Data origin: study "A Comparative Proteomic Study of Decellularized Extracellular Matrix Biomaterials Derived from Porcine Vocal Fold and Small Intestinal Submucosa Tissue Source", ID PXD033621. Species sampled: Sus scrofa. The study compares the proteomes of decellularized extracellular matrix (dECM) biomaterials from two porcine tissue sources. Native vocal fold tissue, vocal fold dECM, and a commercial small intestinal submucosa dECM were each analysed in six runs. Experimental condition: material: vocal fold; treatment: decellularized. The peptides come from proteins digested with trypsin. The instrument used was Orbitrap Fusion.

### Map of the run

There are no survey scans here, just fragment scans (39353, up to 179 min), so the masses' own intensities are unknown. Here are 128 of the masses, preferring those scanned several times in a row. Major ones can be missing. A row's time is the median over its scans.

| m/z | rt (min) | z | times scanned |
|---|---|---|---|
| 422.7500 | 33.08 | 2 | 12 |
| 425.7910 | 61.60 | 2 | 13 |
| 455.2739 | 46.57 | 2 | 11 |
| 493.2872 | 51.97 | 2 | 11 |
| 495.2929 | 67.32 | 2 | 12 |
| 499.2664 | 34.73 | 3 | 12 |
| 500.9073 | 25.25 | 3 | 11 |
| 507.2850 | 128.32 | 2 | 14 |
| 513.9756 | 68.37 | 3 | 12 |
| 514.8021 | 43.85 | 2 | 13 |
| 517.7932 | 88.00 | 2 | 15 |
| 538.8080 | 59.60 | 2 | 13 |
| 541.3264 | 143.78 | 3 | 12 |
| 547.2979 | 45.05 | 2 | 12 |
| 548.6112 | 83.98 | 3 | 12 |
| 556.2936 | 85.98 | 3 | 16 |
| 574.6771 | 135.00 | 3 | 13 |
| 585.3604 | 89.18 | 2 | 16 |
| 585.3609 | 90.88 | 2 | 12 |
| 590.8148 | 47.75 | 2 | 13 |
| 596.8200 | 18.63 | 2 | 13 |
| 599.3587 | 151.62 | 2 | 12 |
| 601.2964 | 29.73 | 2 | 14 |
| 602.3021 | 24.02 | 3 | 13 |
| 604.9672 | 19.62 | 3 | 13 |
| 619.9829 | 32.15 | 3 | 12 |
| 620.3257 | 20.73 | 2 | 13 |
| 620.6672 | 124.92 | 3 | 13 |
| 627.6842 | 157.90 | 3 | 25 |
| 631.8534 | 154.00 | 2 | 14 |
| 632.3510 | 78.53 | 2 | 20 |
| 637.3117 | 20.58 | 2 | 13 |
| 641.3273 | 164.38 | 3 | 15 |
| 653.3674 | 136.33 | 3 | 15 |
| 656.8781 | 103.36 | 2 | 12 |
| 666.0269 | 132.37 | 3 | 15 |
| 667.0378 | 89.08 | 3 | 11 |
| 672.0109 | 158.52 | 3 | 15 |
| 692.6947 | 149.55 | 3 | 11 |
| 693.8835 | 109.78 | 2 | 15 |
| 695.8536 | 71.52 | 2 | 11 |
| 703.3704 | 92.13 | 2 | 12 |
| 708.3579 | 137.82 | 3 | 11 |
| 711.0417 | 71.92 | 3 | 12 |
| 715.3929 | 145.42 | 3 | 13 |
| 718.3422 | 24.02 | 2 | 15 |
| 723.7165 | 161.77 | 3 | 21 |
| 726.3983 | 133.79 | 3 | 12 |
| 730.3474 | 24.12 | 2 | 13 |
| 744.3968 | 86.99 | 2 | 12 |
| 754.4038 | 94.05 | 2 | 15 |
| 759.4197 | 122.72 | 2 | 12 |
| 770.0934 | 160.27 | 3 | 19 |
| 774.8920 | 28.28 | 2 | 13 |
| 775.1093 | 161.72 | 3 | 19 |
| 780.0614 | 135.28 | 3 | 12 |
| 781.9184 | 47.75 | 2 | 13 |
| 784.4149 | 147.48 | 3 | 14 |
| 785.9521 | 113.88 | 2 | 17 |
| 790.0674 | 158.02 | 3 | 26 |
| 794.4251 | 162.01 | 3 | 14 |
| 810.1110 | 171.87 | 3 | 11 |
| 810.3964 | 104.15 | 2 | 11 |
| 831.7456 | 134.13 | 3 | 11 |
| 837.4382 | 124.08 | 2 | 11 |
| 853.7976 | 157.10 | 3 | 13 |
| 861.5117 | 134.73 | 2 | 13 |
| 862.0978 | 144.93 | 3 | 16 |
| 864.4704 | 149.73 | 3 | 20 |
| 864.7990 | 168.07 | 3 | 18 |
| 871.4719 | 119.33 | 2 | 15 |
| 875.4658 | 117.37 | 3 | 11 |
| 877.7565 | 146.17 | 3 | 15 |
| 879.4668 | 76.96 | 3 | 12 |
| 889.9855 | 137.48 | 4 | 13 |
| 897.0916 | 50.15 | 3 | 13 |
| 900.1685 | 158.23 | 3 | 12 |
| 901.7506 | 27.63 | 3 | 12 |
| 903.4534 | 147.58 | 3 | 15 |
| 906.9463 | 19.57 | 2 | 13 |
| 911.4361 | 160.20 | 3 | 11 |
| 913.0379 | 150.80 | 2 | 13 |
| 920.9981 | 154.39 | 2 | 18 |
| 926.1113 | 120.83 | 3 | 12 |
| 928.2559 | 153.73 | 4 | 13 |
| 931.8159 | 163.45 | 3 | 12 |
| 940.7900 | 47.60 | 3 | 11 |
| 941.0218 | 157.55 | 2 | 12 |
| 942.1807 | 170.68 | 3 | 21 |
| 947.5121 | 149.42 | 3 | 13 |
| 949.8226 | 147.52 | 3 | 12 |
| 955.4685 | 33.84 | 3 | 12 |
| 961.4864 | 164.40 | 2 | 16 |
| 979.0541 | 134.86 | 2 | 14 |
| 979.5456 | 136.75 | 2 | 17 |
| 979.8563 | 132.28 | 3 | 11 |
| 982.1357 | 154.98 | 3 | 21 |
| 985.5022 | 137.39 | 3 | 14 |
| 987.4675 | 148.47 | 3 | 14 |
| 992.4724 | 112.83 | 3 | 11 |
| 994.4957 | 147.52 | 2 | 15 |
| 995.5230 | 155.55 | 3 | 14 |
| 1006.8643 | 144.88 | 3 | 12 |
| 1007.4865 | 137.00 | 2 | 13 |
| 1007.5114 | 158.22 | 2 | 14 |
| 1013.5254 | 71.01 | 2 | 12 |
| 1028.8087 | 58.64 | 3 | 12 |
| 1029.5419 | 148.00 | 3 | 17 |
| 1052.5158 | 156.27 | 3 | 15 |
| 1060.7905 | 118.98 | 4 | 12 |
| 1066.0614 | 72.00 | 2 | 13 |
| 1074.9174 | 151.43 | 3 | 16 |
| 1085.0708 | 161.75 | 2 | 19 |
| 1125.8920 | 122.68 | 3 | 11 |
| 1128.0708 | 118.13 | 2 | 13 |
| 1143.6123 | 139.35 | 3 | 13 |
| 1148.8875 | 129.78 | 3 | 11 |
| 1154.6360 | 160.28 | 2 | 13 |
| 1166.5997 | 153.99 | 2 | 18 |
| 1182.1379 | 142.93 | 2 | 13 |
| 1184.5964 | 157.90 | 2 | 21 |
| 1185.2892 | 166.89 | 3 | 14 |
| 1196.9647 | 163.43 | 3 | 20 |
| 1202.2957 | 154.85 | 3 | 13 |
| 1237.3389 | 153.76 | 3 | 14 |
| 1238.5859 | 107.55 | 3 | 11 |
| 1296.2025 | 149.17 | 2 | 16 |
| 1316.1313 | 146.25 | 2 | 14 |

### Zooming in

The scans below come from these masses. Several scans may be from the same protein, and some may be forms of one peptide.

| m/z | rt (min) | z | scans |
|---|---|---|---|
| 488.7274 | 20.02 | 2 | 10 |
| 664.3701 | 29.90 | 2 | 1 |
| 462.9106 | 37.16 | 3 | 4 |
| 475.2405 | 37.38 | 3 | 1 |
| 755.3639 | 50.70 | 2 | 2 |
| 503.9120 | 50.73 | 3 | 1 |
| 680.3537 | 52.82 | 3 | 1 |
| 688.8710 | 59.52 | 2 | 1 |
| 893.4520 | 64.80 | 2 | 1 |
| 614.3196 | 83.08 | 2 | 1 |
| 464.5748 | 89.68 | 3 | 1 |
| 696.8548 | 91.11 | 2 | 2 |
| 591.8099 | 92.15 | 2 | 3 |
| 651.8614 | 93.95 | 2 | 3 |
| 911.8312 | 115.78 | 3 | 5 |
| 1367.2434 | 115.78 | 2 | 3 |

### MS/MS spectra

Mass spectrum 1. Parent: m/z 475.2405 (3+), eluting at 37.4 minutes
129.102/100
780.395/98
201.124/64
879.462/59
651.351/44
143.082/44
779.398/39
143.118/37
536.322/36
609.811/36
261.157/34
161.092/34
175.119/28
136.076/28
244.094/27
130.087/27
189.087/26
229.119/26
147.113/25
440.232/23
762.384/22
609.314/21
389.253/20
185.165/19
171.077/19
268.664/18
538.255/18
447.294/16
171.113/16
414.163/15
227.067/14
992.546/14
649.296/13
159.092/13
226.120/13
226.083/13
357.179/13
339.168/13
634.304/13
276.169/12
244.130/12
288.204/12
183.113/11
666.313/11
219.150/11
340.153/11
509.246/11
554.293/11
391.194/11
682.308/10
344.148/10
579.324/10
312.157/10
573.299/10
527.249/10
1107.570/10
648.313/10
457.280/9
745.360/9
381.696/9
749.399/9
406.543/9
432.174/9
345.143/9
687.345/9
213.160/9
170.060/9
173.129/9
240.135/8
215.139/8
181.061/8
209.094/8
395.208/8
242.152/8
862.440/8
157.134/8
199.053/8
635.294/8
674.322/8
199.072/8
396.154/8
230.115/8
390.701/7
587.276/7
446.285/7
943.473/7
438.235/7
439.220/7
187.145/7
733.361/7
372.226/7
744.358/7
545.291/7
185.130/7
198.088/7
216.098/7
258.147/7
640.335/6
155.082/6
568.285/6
Identified fragments: 129.102 y1-H2O, 130.087 y1-NH3, 147.113 y1, 161.092 a2, 171.077 b2-H2O, 189.087 b2, 244.130 y2-NH3, 261.157 y2, 268.664 y4++, 344.148 internal VED, 345.143 internal TQD, 357.179 internal QDI, 372.226 y3-NH3, 381.696 y6-H2O++, 389.253 y3, 390.701 y6++, 414.163 b4-H2O, 432.174 b4, 440.232 y7++, 527.249 b5-H2O, 536.322 y4, 545.291 y9-H2O++, 554.293 y9++, 609.314 y10-H2O++, 609.811 y10-NH3++, 651.351 y5, 762.384 y6-H2O, 780.395 y6, 862.440 y7-NH3, 879.462 y7, 992.546 y8, 1107.570 y9
Possible identities:
- STQDIVEDFKNK, probability 99%
Source protein: Keratin, type II cytoskeletal 7 (A0A8D0WWS4) (or a close relative)

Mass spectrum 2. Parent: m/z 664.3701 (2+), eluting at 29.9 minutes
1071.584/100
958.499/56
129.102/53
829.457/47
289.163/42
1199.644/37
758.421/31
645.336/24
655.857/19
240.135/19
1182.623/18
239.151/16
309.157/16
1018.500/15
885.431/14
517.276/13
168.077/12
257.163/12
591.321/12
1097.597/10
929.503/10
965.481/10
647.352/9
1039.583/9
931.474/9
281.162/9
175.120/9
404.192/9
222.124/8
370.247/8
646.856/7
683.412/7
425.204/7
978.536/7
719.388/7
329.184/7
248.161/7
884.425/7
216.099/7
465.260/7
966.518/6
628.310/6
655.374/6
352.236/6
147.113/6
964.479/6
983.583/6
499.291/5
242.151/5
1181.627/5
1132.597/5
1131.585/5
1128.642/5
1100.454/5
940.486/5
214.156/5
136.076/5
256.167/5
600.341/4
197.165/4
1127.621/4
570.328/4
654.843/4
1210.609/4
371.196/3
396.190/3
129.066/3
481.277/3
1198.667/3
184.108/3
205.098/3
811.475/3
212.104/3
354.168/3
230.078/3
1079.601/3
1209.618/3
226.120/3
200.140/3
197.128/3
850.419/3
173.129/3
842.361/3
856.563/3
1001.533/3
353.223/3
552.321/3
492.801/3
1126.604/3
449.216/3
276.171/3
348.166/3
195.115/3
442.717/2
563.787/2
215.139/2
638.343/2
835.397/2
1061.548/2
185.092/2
Identified fragments: 175.120 y1, 214.156 internal QL-CO, 230.078 internal DGG, 239.151 b2-H2O, 240.135 b2-NH3, 242.151 internal QL, 257.163 b2, 289.163 y3, 352.236 b3-H2O, 353.223 b3-NH3, 370.247 b3, 371.196 y7-NH3++, 404.192 y4, 481.277 b4-H2O, 499.291 b4, 517.276 y5, 552.321 b5-H2O, 570.328 b5, 591.321 y11-H2O++, 628.310 y6-NH3, 645.336 y6, 655.374 precursor-H2O++, 655.857 precursor-NH3++, 683.412 b6, 758.421 y7, 811.475 b7, 829.457 y8, 940.486 y9-H2O, 958.499 y9, 1039.583 b9, 1071.584 y10, 1181.627 y11-H2O, 1182.623 y11-NH3, 1199.644 y11
Possible identities:
- KQLEALQLDGGR, probability 99%
Source protein: Keratin, type II cytoskeletal 7 (A0A8D0WWS4) (or a close relative)

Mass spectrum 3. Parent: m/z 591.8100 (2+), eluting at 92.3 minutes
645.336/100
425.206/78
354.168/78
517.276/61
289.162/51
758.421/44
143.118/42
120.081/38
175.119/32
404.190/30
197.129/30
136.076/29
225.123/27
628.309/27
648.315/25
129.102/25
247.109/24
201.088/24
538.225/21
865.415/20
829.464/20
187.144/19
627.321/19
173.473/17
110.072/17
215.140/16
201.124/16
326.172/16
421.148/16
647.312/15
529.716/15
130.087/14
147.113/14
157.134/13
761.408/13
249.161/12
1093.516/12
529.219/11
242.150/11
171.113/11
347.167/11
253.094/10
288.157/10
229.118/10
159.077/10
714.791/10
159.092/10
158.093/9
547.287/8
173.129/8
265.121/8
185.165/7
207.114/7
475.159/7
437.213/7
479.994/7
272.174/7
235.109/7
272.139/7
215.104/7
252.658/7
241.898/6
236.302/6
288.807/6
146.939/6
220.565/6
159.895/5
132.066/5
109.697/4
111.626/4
Compared with scan 2, this peptide measures about 145.12 Da lighter. Recurring here: scan 2's y1, y3, y4, y5, y6, y7 and y8. Moved by the same mass: scan 2's b3 to 225.123 (b2 here), b4 to 354.168 (b3 here), b5 to 425.206 (b4 here).
Identified fragments: 158.093 y1-NH3, 175.119 y1, 197.129 a2, 201.088 internal EA, 201.124 internal LD-CO, 207.114 b2-H2O, 225.123 b2, 229.118 internal LD, 242.150 internal LQ, 272.139 y3-NH3, 289.162 y3, 326.172 a3, 354.168 b3, 404.190 y4, 425.206 b4, 517.276 y5, 627.321 y6-H2O, 628.309 y6-NH3, 645.336 y6, 758.421 y7, 829.464 y8
Possible identities:
- [-17.0265]-QLEALQLDGGR, probability 99%
Source protein: Keratin, type II cytoskeletal 7 (A0A8D0WWS4) (or a close relative)

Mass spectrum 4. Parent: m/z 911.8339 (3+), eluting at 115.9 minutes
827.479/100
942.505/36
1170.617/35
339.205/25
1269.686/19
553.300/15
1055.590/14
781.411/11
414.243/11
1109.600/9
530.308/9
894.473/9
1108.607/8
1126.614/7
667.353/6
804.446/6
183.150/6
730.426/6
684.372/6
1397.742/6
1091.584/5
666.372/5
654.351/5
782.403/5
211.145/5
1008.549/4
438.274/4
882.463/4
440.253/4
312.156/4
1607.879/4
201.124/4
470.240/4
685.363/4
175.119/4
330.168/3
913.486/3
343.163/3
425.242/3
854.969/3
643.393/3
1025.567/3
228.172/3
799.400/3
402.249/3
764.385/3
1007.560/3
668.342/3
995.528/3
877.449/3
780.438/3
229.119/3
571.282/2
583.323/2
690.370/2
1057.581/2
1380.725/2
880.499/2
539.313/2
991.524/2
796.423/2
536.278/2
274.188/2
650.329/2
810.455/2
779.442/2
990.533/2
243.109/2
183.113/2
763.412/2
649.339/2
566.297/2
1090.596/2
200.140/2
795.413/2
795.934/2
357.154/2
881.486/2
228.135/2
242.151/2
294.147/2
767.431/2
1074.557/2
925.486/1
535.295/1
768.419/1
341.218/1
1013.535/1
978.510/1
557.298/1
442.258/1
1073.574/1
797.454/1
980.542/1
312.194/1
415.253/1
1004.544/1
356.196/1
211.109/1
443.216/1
Identified fragments: 175.119 y1, 183.150 internal PL-CO, 200.140 internal IN-CO, 201.124 a2, 211.109 b2-H2O, 211.145 internal PL, 228.135 internal IN, 229.119 b2, 242.151 internal LQ, 243.109 internal NQ, 274.188 y2, 312.156 b3-H2O, 312.194 internal LTP, 330.168 b3, 339.205 internal PLQ, 341.218 internal NLL, 343.163 internal QVD, 356.196 internal INQ, 357.154 internal NQN, 402.249 y3, 414.243 y7++, 425.242 b4-H2O, 438.274 internal PLQV, 440.253 internal TPLQ, 443.216 internal VDID, 470.240 internal INQN, 530.308 y4, 553.300 internal PLQVD, 557.298 b5, 643.393 y5, 690.370 y12-H2O++, 730.426 y6, 795.934 y14-NH3++, 799.400 b7, 804.446 y14++, 810.455 y7-NH3, 827.479 y7, 854.969 y15++, 894.473 b8-H2O, 925.486 y8-NH3, 942.505 y8, 1007.560 b9-H2O, 1008.549 b9-NH3, 1025.567 b9, 1055.590 y9, 1108.607 b10-H2O, 1109.600 b10-NH3, 1126.614 b10, 1170.617 y10, 1269.686 y11, 1380.725 y12-NH3, 1397.742 y12, 1607.879 y14
Possible identities:
- EVTINQNLLTPLQVDIDPSIQQVR, probability 99%
Source protein: Keratin, type II cytoskeletal 7 (A0A8D0WWS4) (or a close relative)

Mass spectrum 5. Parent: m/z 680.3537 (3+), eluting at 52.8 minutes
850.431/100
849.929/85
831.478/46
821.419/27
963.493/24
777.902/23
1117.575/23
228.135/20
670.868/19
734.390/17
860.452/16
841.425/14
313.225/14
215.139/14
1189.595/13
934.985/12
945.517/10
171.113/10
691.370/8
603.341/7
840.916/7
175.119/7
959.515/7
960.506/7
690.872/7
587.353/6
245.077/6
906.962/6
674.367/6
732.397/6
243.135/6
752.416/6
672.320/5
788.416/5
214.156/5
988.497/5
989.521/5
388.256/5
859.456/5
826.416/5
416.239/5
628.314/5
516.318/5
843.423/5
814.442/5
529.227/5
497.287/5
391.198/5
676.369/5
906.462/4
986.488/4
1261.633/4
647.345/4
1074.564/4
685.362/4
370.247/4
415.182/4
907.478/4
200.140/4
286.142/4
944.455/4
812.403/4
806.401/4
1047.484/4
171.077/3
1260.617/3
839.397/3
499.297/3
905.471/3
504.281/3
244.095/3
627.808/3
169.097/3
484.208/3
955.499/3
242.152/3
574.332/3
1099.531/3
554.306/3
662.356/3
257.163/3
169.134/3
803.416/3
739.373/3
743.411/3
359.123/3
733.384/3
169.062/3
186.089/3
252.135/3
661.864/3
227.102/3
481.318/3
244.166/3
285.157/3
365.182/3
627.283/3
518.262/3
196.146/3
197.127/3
Identified fragments: 171.113 b2, 175.119 y1, 200.140 a3, 228.135 b3, 285.157 y5-NH3++, 497.287 y4-H2O, 554.306 b7-H2O, 647.345 y12++, 674.367 precursor-H2O+++, 690.872 y13++, 691.370 y13++ isotope, 734.390 y14++, 777.902 y15++, 812.403 y16-H2O++, 821.419 y16++, 840.916 y17-H2O++, 841.425 y17-NH3++, 849.929 y17++, 850.431 y17++ isotope, 906.462 y18++, 906.962 y18++ isotope, 934.985 y19++, 963.493 y20++, 989.521 y9-NH3
Possible identities:
- LGGLGSSSSSSLYGLSASRPR, probability 99%
Source protein: Keratin, type II cytoskeletal 7 (A0A8D0WWS4) (or a close relative)

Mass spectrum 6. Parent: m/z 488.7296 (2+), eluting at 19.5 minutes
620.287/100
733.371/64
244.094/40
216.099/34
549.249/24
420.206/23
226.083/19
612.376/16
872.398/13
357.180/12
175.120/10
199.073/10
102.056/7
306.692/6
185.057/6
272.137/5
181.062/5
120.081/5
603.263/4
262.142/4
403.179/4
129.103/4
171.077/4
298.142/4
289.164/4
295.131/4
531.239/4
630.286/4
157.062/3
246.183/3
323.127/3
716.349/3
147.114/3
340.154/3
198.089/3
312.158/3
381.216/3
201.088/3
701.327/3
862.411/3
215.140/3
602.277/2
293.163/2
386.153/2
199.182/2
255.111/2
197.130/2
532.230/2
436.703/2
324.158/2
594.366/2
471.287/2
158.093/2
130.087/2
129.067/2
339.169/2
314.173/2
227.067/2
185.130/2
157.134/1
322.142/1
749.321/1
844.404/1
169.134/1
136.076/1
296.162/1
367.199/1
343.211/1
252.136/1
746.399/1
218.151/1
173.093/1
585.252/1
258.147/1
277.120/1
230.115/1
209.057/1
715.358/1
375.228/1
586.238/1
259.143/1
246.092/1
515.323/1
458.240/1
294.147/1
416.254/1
Identified fragments: 102.056 immonium E, 157.134 internal IA-CO, 158.093 y1-NH3, 173.093 internal AE-CO, 175.120 y1, 185.130 internal IA, 201.088 internal AE, 216.099 a2, 226.083 b2-H2O, 227.067 b2-NH3, 244.094 b2, 246.092 internal MN, 272.137 y2-NH3, 289.164 y2, 296.162 internal EIA-H2O, 314.173 internal EIA, 339.169 b3-H2O, 340.154 b3-NH3, 357.180 b3, 403.179 y3-NH3, 420.206 y3, 531.239 y4-H2O, 549.249 y4, 602.277 y5-H2O, 603.263 y5-NH3, 620.287 y5, 715.358 y6-H2O, 716.349 y6-NH3, 733.371 y6, 844.404 y7-H2O, 862.411 y7
Possible identities:
- NEIAEMNR, probability 99%
Source protein: Keratin, type II cytoskeletal 7 (A0A8D0WWS4) (or a close relative)

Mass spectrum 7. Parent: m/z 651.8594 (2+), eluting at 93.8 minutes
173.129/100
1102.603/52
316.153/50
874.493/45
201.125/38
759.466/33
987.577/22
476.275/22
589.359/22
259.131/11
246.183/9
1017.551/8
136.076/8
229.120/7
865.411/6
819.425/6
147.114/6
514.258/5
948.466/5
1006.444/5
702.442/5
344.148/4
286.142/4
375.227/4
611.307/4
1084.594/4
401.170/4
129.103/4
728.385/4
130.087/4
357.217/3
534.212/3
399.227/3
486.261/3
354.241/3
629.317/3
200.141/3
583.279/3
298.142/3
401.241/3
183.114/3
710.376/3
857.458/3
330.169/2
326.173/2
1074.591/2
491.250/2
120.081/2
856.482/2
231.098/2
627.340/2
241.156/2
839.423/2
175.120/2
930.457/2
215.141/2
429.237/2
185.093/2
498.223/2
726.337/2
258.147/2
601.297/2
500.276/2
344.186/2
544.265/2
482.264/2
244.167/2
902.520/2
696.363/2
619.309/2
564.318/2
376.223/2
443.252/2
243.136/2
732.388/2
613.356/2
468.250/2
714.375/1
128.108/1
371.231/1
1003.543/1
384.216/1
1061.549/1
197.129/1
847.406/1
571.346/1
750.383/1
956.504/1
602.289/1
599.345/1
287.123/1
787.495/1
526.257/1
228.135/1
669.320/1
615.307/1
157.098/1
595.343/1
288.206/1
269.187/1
Identified fragments: 129.103 y1-H2O, 130.087 y1-NH3, 147.114 y1, 173.129 a2, 183.114 b2-H2O, 197.129 internal IT-H2O, 201.125 b2, 215.141 internal IT, 229.120 internal LD, 231.098 internal TE, 246.183 y2, 286.142 internal LDG, 298.142 b3-H2O, 316.153 b3, 326.173 internal ITE-H2O, 330.169 internal TEV, 344.148 internal DLD, 344.186 internal ITE, 357.217 y3-H2O, 371.231 y7-H2O++, 375.227 y3, 399.227 internal LDGI, 401.170 internal DLDG, 401.241 a4, 429.237 b4, 443.252 internal ITEV, 476.275 y4, 526.257 b5-H2O, 544.265 b5, 571.346 y5-H2O, 583.279 b6-H2O, 589.359 y5, 599.345 y11-H2O++, 696.363 b7-H2O, 702.442 y6, 714.375 b7, 759.466 y7, 856.482 y8-H2O, 874.493 y8, 987.577 y9, 1084.594 y10-H2O, 1102.603 y10
Possible identities:
- SLDLDGIITEVK, probability 99%
Source protein: a variant or close relative of Keratin, type II cytoskeletal 7 (A0A8D0WWS4)

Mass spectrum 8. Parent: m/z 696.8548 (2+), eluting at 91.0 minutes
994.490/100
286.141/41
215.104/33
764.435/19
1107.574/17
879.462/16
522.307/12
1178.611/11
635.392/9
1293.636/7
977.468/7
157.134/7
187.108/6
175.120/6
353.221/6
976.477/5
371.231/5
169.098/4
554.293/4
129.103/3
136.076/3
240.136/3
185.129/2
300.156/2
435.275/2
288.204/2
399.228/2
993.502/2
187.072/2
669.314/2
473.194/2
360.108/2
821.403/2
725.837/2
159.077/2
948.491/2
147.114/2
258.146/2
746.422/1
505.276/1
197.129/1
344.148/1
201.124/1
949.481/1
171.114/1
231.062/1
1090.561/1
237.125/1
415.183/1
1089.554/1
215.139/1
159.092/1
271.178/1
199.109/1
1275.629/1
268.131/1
Identified fragments: 157.134 internal AL-CO, 159.077 internal DA-CO, 175.120 y1, 185.129 internal AL, 187.072 internal DA, 187.108 a2, 201.124 internal IS, 215.104 b2, 231.062 internal N[+0.9840]D, 258.146 a3, 268.131 b3-H2O, 271.178 y2-NH3, 286.141 b3, 288.204 y2, 300.156 internal DAL, 344.148 internal LN[+0.9840]D, 360.108 internal N[+0.9840]DE, 371.231 a4, 399.228 b4, 415.183 internal DALN[+0.9840], 435.275 y3, 473.194 internal LN[+0.9840]DE, 505.276 y4-NH3, 522.307 y4, 554.293 y9++, 635.392 y5, 746.422 y6-H2O, 764.435 y6, 879.462 y7, 976.477 y8-H2O, 977.468 y8-NH3, 994.490 y8, 1089.554 y9-H2O, 1090.561 y9-H2O isotope, 1107.574 y9, 1178.611 y10, 1275.629 y11-H2O, 1293.636 y11
Possible identities:
- VDALN[+0.9840]DEISFLR, probability 99%
Source protein: Keratin, type II cytoskeletal 7 (A0A8D0WWS4) (or a close relative)

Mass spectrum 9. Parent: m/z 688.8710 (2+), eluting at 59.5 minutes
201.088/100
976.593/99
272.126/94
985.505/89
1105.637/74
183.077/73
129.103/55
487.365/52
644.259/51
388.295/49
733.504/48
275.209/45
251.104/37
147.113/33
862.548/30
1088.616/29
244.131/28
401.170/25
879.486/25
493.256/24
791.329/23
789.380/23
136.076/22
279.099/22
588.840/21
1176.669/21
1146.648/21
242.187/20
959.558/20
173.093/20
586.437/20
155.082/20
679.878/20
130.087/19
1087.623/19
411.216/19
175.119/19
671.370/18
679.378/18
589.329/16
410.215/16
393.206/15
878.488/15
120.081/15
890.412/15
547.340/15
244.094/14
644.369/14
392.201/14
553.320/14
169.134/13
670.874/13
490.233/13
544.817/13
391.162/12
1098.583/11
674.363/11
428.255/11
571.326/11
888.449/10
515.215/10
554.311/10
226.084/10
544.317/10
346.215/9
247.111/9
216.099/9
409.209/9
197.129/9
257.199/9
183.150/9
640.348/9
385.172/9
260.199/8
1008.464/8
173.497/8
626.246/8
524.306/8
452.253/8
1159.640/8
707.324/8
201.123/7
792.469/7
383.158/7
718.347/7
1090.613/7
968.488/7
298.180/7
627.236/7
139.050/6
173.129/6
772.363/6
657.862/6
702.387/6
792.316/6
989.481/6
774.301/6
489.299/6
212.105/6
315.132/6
Identified fragments: 120.081 immonium F, 129.103 y1-H2O, 130.087 y1-NH3, 147.113 y1, 173.093 a2, 183.077 b2-H2O, 201.088 b2, 216.099 internal EN-CO, 226.084 internal EN-H2O, 242.187 internal LK, 244.094 internal EN, 244.131 a3, 257.199 y2-H2O, 272.126 b3, 275.209 y2, 315.132 internal AEN, 346.215 internal FVV, 383.158 b4-H2O, 388.295 y3, 391.162 internal NEF, 401.170 b4, 487.365 y4, 490.233 internal NEFV, 515.215 b5, 544.317 y9-H2O++, 544.817 y9-H2O++ isotope, 553.320 y9++, 586.437 y5, 588.840 y10++, 626.246 b6-H2O, 627.236 b6-NH3, 644.259 b6, 679.878 precursor-H2O++, 733.504 y6, 774.301 b7-NH3, 791.329 b7, 862.548 y7, 959.558 y8-NH3, 976.593 y8, 1087.623 y9-H2O, 1088.616 y9-NH3, 1105.637 y9, 1159.640 y10-NH3, 1176.669 y10
Possible identities:
- [+27.9949]-TAAENEFVVLKK, probability 85%
Source protein: Keratin, type II cytoskeletal 7 (A0A8D0WWS4) (or a close relative)

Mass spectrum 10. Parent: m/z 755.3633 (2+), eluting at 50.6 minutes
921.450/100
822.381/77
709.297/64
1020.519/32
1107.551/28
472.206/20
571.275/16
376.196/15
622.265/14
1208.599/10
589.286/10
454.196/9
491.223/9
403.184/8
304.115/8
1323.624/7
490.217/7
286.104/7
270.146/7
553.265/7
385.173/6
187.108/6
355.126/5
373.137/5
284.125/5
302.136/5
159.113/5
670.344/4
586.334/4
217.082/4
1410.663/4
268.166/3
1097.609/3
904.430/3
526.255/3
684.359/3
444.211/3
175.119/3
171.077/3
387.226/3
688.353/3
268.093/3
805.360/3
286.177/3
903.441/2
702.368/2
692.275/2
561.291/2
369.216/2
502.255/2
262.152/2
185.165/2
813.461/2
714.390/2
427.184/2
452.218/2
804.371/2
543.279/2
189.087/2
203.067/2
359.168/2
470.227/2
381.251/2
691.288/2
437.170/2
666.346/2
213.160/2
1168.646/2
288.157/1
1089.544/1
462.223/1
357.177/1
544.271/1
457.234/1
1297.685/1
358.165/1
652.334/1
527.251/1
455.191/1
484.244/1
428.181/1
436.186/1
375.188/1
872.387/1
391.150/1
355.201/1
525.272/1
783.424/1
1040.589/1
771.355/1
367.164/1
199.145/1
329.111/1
Identified fragments: 159.113 a2, 171.077 internal TS-H2O, 175.119 y1, 185.165 internal VL-CO, 187.108 b2, 189.087 internal TS, 199.145 internal VV, 203.067 internal SD, 213.160 internal VL, 217.082 internal DT, 262.152 y2, 268.166 internal SVV-H2O, 270.146 internal TSV-H2O, 284.125 b3-H2O, 286.104 internal SDT-H2O, 286.177 internal SVV, 288.157 internal TSV, 302.136 b3, 304.115 internal SDT, 359.168 y3-NH3, 375.188 a4, 376.196 y3, 385.173 b4-H2O, 387.226 internal TSVV, 391.150 internal SDTS, 403.184 b4, 462.223 a5, 472.206 b5-H2O, 490.217 b5, 491.223 y4, 502.255 y9-NH3++, 561.291 a6, 571.275 b6-H2O, 589.286 b6, 622.265 y5, 670.344 b7-H2O, 688.353 b7, 691.288 y6-H2O, 692.275 y6-NH3, 709.297 y6, 783.424 b8-H2O, 804.371 y7-H2O, 805.360 y7-NH3, 822.381 y7, 903.441 y8-H2O, 904.430 y8-NH3, 921.450 y8, 1020.519 y9, 1089.544 y10-H2O, 1107.551 y10, 1208.599 y11, 1323.624 y12, 1410.663 y13
Possible identities:
- VSDTSVVLSMDNSR, probability 99%
Source protein: Keratin, type II cytoskeletal 7 (A0A8D0WWS4) (or a close relative)

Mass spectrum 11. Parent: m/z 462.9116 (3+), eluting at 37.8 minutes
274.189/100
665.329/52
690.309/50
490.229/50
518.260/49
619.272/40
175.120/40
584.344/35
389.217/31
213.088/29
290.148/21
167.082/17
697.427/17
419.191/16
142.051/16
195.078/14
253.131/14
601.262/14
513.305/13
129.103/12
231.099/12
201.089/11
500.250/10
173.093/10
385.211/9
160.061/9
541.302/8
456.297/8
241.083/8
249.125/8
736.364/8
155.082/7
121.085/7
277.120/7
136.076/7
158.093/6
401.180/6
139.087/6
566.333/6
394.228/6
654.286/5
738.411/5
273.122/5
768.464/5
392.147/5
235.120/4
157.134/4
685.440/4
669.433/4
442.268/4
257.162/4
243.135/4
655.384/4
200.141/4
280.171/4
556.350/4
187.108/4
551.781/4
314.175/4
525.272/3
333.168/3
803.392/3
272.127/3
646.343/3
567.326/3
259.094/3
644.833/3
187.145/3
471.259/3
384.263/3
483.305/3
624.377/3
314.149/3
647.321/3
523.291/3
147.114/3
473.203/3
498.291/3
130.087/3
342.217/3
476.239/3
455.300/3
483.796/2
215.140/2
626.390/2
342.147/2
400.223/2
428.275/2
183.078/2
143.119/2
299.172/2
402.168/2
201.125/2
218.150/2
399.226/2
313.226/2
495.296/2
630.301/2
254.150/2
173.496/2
Identified fragments: 158.093 y1-NH3, 175.120 y1, 200.141 b2, 272.127 internal EAA, 273.122 y2-NH3, 290.148 y2, 313.226 b3, 314.175 internal LEA, 385.211 internal LEAA, 401.180 y3-H2O, 402.168 y3-NH3, 419.191 y3, 442.268 b4, 473.203 y4-NH3, 490.229 y4, 495.296 b5-H2O, 513.305 b5, 556.350 a6, 566.333 b6-H2O, 584.344 b6, 601.262 y5-H2O, 619.272 y5, 669.433 a7, 690.309 y6, 697.427 b7, 768.464 b8, 803.392 y7
Possible identities:
- AKLEAAIAEAEDR, probability 99%
Source protein: Keratin, type II cytoskeletal 7 (A0A8D0WWS4) (or a close relative)

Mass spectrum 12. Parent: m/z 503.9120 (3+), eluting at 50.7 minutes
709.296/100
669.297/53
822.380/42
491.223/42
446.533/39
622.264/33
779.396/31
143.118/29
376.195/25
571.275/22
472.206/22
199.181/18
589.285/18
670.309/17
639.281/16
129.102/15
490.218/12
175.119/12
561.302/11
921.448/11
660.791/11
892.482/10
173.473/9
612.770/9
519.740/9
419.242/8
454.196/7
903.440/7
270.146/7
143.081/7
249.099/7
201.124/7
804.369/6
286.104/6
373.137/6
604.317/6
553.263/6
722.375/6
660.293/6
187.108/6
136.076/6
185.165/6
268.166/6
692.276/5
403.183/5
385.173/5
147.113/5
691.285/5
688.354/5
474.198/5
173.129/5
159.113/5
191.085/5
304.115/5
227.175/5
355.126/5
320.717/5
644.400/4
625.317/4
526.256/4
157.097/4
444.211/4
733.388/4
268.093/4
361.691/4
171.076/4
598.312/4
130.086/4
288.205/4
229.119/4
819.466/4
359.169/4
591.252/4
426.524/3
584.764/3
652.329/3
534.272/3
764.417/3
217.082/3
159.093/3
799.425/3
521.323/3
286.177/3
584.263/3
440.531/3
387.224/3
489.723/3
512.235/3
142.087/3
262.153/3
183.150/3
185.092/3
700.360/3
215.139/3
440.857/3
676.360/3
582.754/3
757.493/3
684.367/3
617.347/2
Same neutral mass as scan 10, at another charge and at about the same time. Shared peaks include scan 10's y1, y2, y3, y4, y5, y6, y7 and y8.
Identified fragments: 159.113 a2, 173.129 internal LS-CO, 175.119 y1, 187.108 b2, 201.124 internal LS, 217.082 internal DT, 262.153 y2, 268.166 internal SVV-H2O, 286.104 internal SDT-H2O, 286.177 internal SVV, 304.115 internal SDT, 359.169 y3-NH3, 376.195 y3, 385.173 b4-H2O, 387.224 internal TSVV, 403.183 b4, 472.206 b5-H2O, 474.198 y4-NH3, 490.218 b5, 491.223 y4, 571.275 b6-H2O, 589.285 b6, 622.264 y5, 688.354 b7, 691.285 y6-H2O, 692.276 y6-NH3, 709.296 y6, 804.369 y7-H2O, 822.380 y7, 903.440 y8-H2O, 921.448 y8
Possible identities:
- VSDTSVVLSMDNSR, probability 99%
Source protein: Keratin, type II cytoskeletal 7 (A0A8D0WWS4) (or a close relative)

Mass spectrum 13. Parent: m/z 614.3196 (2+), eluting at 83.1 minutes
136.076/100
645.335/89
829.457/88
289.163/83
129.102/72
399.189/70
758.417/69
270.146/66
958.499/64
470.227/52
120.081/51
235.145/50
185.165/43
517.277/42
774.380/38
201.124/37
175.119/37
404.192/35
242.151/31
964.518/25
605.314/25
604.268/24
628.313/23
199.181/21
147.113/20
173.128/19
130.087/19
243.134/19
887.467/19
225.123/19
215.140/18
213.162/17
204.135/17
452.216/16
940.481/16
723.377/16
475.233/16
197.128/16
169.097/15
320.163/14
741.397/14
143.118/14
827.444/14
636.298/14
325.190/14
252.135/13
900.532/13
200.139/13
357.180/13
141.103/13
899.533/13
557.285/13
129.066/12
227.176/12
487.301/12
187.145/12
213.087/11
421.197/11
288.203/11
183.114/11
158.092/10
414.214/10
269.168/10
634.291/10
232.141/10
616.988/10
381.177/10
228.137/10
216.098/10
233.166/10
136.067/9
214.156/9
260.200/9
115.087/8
Relative to scan 3, this peptide measures about 45.02 Da heavier. Shared peaks include scan 3's y1, y3, y4, y5, y6, y7 and y8. Moved by the same mass: that scan's b2 to 270.146, b3 to 399.189, b4 to 470.227.
Identified fragments: 129.066 a1, 158.092 y1-NH3, 175.119 y1, 215.140 internal LE-CO, 225.123 internal LE-H2O, 232.141 y2, 242.151 a2, 243.134 internal LE, 252.135 b2-H2O, 270.146 b2, 289.163 y3, 357.180 internal QLD, 381.177 b3-H2O, 399.189 b3, 404.192 y4, 452.216 b4-H2O, 470.227 b4, 517.277 y5, 605.314 precursor-H2O++, 628.313 y6-NH3, 645.335 y6, 741.397 y7-NH3, 758.417 y7, 829.457 y8, 940.481 y9-H2O, 958.499 y9
Possible identities:
- [+27.9949]-QLEALQLDGGR, probability 80%
Source protein: Keratin, type II cytoskeletal 7 (A0A8D0WWS4) (or a close relative), if the peptide is right

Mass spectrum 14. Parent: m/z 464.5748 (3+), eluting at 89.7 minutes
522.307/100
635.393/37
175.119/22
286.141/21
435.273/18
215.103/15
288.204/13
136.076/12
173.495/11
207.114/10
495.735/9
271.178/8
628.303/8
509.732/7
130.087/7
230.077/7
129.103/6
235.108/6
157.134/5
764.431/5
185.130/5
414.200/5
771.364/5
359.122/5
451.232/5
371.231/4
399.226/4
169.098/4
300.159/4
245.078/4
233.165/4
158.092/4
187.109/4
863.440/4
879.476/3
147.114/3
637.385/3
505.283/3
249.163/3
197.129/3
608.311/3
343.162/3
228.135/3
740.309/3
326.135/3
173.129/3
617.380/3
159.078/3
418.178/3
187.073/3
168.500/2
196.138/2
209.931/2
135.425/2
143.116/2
Against scan 8, the neutral mass is about 0.99 Da lighter. Recurring here: that scan's b3, b4, y1, y2, y3, y4, y5 and y6.
Identified fragments: 157.134 internal AL-CO, 158.092 y1-NH3, 159.078 internal DA-CO, 175.119 y1, 185.130 internal AL, 187.073 internal DA, 187.109 a2, 207.114 internal SF-CO, 215.103 b2, 228.135 internal LN, 230.077 internal ND, 235.108 internal SF, 245.078 internal DE, 271.178 y2-NH3, 286.141 b3, 288.204 y2, 300.159 internal DAL, 343.162 internal LND, 359.122 internal NDE, 371.231 a4, 399.226 b4, 414.200 internal DALN, 435.273 y3, 505.283 y4-NH3, 522.307 y4, 617.380 y5-H2O, 628.303 b6, 635.393 y5, 740.309 b7-NH3, 764.431 y6
Possible identities:
- VDALNDEISFLR, probability 99%
Source protein: Keratin, type II cytoskeletal 7 (A0A8D0WWS4) (or a close relative)

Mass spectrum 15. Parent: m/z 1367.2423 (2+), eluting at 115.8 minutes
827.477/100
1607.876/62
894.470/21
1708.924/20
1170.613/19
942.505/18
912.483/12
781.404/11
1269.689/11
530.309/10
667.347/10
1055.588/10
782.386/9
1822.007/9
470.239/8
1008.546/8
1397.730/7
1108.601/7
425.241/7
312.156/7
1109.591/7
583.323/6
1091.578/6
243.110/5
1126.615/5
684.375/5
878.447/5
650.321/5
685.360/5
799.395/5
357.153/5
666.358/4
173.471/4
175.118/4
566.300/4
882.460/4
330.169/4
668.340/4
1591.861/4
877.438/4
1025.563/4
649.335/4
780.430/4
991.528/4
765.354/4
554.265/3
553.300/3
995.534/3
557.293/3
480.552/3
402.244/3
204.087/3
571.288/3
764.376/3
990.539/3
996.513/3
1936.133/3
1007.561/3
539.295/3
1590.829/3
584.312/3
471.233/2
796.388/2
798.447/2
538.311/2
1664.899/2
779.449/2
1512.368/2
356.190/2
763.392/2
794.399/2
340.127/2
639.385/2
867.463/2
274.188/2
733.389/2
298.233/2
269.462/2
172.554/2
Same neutral mass as scan 4, in a different charge state and at about the same time. Shared peaks include scan 4's y4, y7, y8, y9, y10, y11, y12 and y14.
Identified fragments: 175.118 y1, 243.110 internal NQ, 274.188 y2, 312.156 b3-H2O, 330.169 b3, 357.153 internal NQN, 402.244 y3, 425.241 b4-H2O, 470.239 internal INQN, 530.309 y4, 553.300 internal PLQVD, 557.293 b5, 667.347 b6-H2O, 685.360 b6, 799.395 b7, 827.477 y7, 894.470 b8-H2O, 912.483 b8, 942.505 y8, 1007.561 b9-H2O, 1008.546 b9-NH3, 1025.563 b9, 1055.588 y9, 1108.601 b10-H2O, 1109.591 b10-NH3, 1126.615 b10, 1170.613 y10, 1269.689 y11, 1397.730 y12, 1607.876 y14, 1708.924 y15, 1822.007 y16
Possible identities:
- EVTINQNLLTPLQVDIDPSIQQVR, probability 99%
Source protein: Keratin, type II cytoskeletal 7 (A0A8D0WWS4) (or a close relative)

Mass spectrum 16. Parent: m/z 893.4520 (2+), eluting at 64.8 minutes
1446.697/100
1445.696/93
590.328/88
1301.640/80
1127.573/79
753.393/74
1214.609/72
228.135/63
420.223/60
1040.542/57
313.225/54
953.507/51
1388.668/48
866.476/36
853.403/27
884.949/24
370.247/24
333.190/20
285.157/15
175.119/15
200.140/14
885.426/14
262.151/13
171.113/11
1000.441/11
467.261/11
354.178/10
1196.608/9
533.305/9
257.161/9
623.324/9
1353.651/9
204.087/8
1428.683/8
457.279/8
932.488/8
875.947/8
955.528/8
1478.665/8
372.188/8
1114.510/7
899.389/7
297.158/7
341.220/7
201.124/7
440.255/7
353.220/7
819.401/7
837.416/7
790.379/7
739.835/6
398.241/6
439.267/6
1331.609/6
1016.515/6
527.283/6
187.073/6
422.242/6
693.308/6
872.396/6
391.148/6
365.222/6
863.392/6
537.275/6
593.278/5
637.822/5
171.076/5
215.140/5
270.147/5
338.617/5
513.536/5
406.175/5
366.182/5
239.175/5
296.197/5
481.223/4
Compared with scan 5, the neutral mass is about 253.15 Da lighter. Shared peaks include scan 5's b2, b3 and y1.
Identified fragments: 171.113 b2, 175.119 y1, 200.140 a3, 201.124 internal SL, 228.135 b3, 262.151 y2, 285.157 internal GGLG, 313.225 a4, 333.190 y3, 341.220 b4, 370.247 a5, 398.241 b5, 420.223 y4, 467.261 b6-H2O, 533.305 y5, 590.328 y6, 753.393 y7, 866.476 y8, 884.949 precursor-NH3++, 953.507 y9, 1040.542 y10, 1127.573 y11, 1196.608 y12-H2O, 1214.609 y12, 1301.640 y13, 1388.668 y14, 1445.696 y15, 1446.697 y15 isotope
Possible identities:
- LGGLGSSSSSSLYGLSASR, probability 99%
Source protein: Keratin, type II cytoskeletal 7 (A0A8D0WWS4) (or a close relative)

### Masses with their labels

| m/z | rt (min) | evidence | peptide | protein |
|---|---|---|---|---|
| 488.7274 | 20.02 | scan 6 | NEIAEMNR | Keratin, type II cytoskeletal 7 (A0A8D0WWS4) (or a close relative) |
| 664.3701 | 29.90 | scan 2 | KQLEALQLDGGR | Keratin, type II cytoskeletal 7 (A0A8D0WWS4) (or a close relative) |
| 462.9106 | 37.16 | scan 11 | AKLEAAIAEAEDR | Keratin, type II cytoskeletal 7 (A0A8D0WWS4) (or a close relative) |
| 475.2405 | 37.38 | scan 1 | STQDIVEDFKNK | Keratin, type II cytoskeletal 7 (A0A8D0WWS4) (or a close relative) |
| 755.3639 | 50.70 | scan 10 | VSDTSVVLSMDNSR | Keratin, type II cytoskeletal 7 (A0A8D0WWS4) (or a close relative) |
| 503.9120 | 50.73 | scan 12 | VSDTSVVLSMDNSR | Keratin, type II cytoskeletal 7 (A0A8D0WWS4) (or a close relative) |
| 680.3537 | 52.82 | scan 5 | LGGLGSSSSSSLYGLSASRPR | Keratin, type II cytoskeletal 7 (A0A8D0WWS4) (or a close relative) |
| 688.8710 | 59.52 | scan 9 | [+27.9949]-TAAENEFVVLKK | Keratin, type II cytoskeletal 7 (A0A8D0WWS4) (or a close relative) |
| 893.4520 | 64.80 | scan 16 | LGGLGSSSSSSLYGLSASR | Keratin, type II cytoskeletal 7 (A0A8D0WWS4) (or a close relative) |
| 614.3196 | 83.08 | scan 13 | [+27.9949]-QLEALQLDGGR (uncertain) | Keratin, type II cytoskeletal 7 (A0A8D0WWS4) (or a close relative), if the peptide is right |
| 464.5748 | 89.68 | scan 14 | VDALNDEISFLR | Keratin, type II cytoskeletal 7 (A0A8D0WWS4) (or a close relative) |
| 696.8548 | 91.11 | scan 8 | VDALN[+0.9840]DEISFLR | Keratin, type II cytoskeletal 7 (A0A8D0WWS4) (or a close relative) |
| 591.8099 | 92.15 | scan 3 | [-17.0265]-QLEALQLDGGR | Keratin, type II cytoskeletal 7 (A0A8D0WWS4) (or a close relative) |
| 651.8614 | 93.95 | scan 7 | SLDLDGIITEVK | a variant or close relative of Keratin, type II cytoskeletal 7 (A0A8D0WWS4) |
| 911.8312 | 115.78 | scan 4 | EVTINQNLLTPLQVDIDPSIQQVR | Keratin, type II cytoskeletal 7 (A0A8D0WWS4) (or a close relative) |
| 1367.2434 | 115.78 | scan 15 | EVTINQNLLTPLQVDIDPSIQQVR | Keratin, type II cytoskeletal 7 (A0A8D0WWS4) (or a close relative) |

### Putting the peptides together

- Scans 1, 2, 3, 4, 5, 6, 7, 8, 9, 10, 11, 12, 14, 15 and 16: 12 peptides of Keratin, type II cytoskeletal 7 (A0A8D0WWS4) or of its close relatives. Scan 13 may belong here too.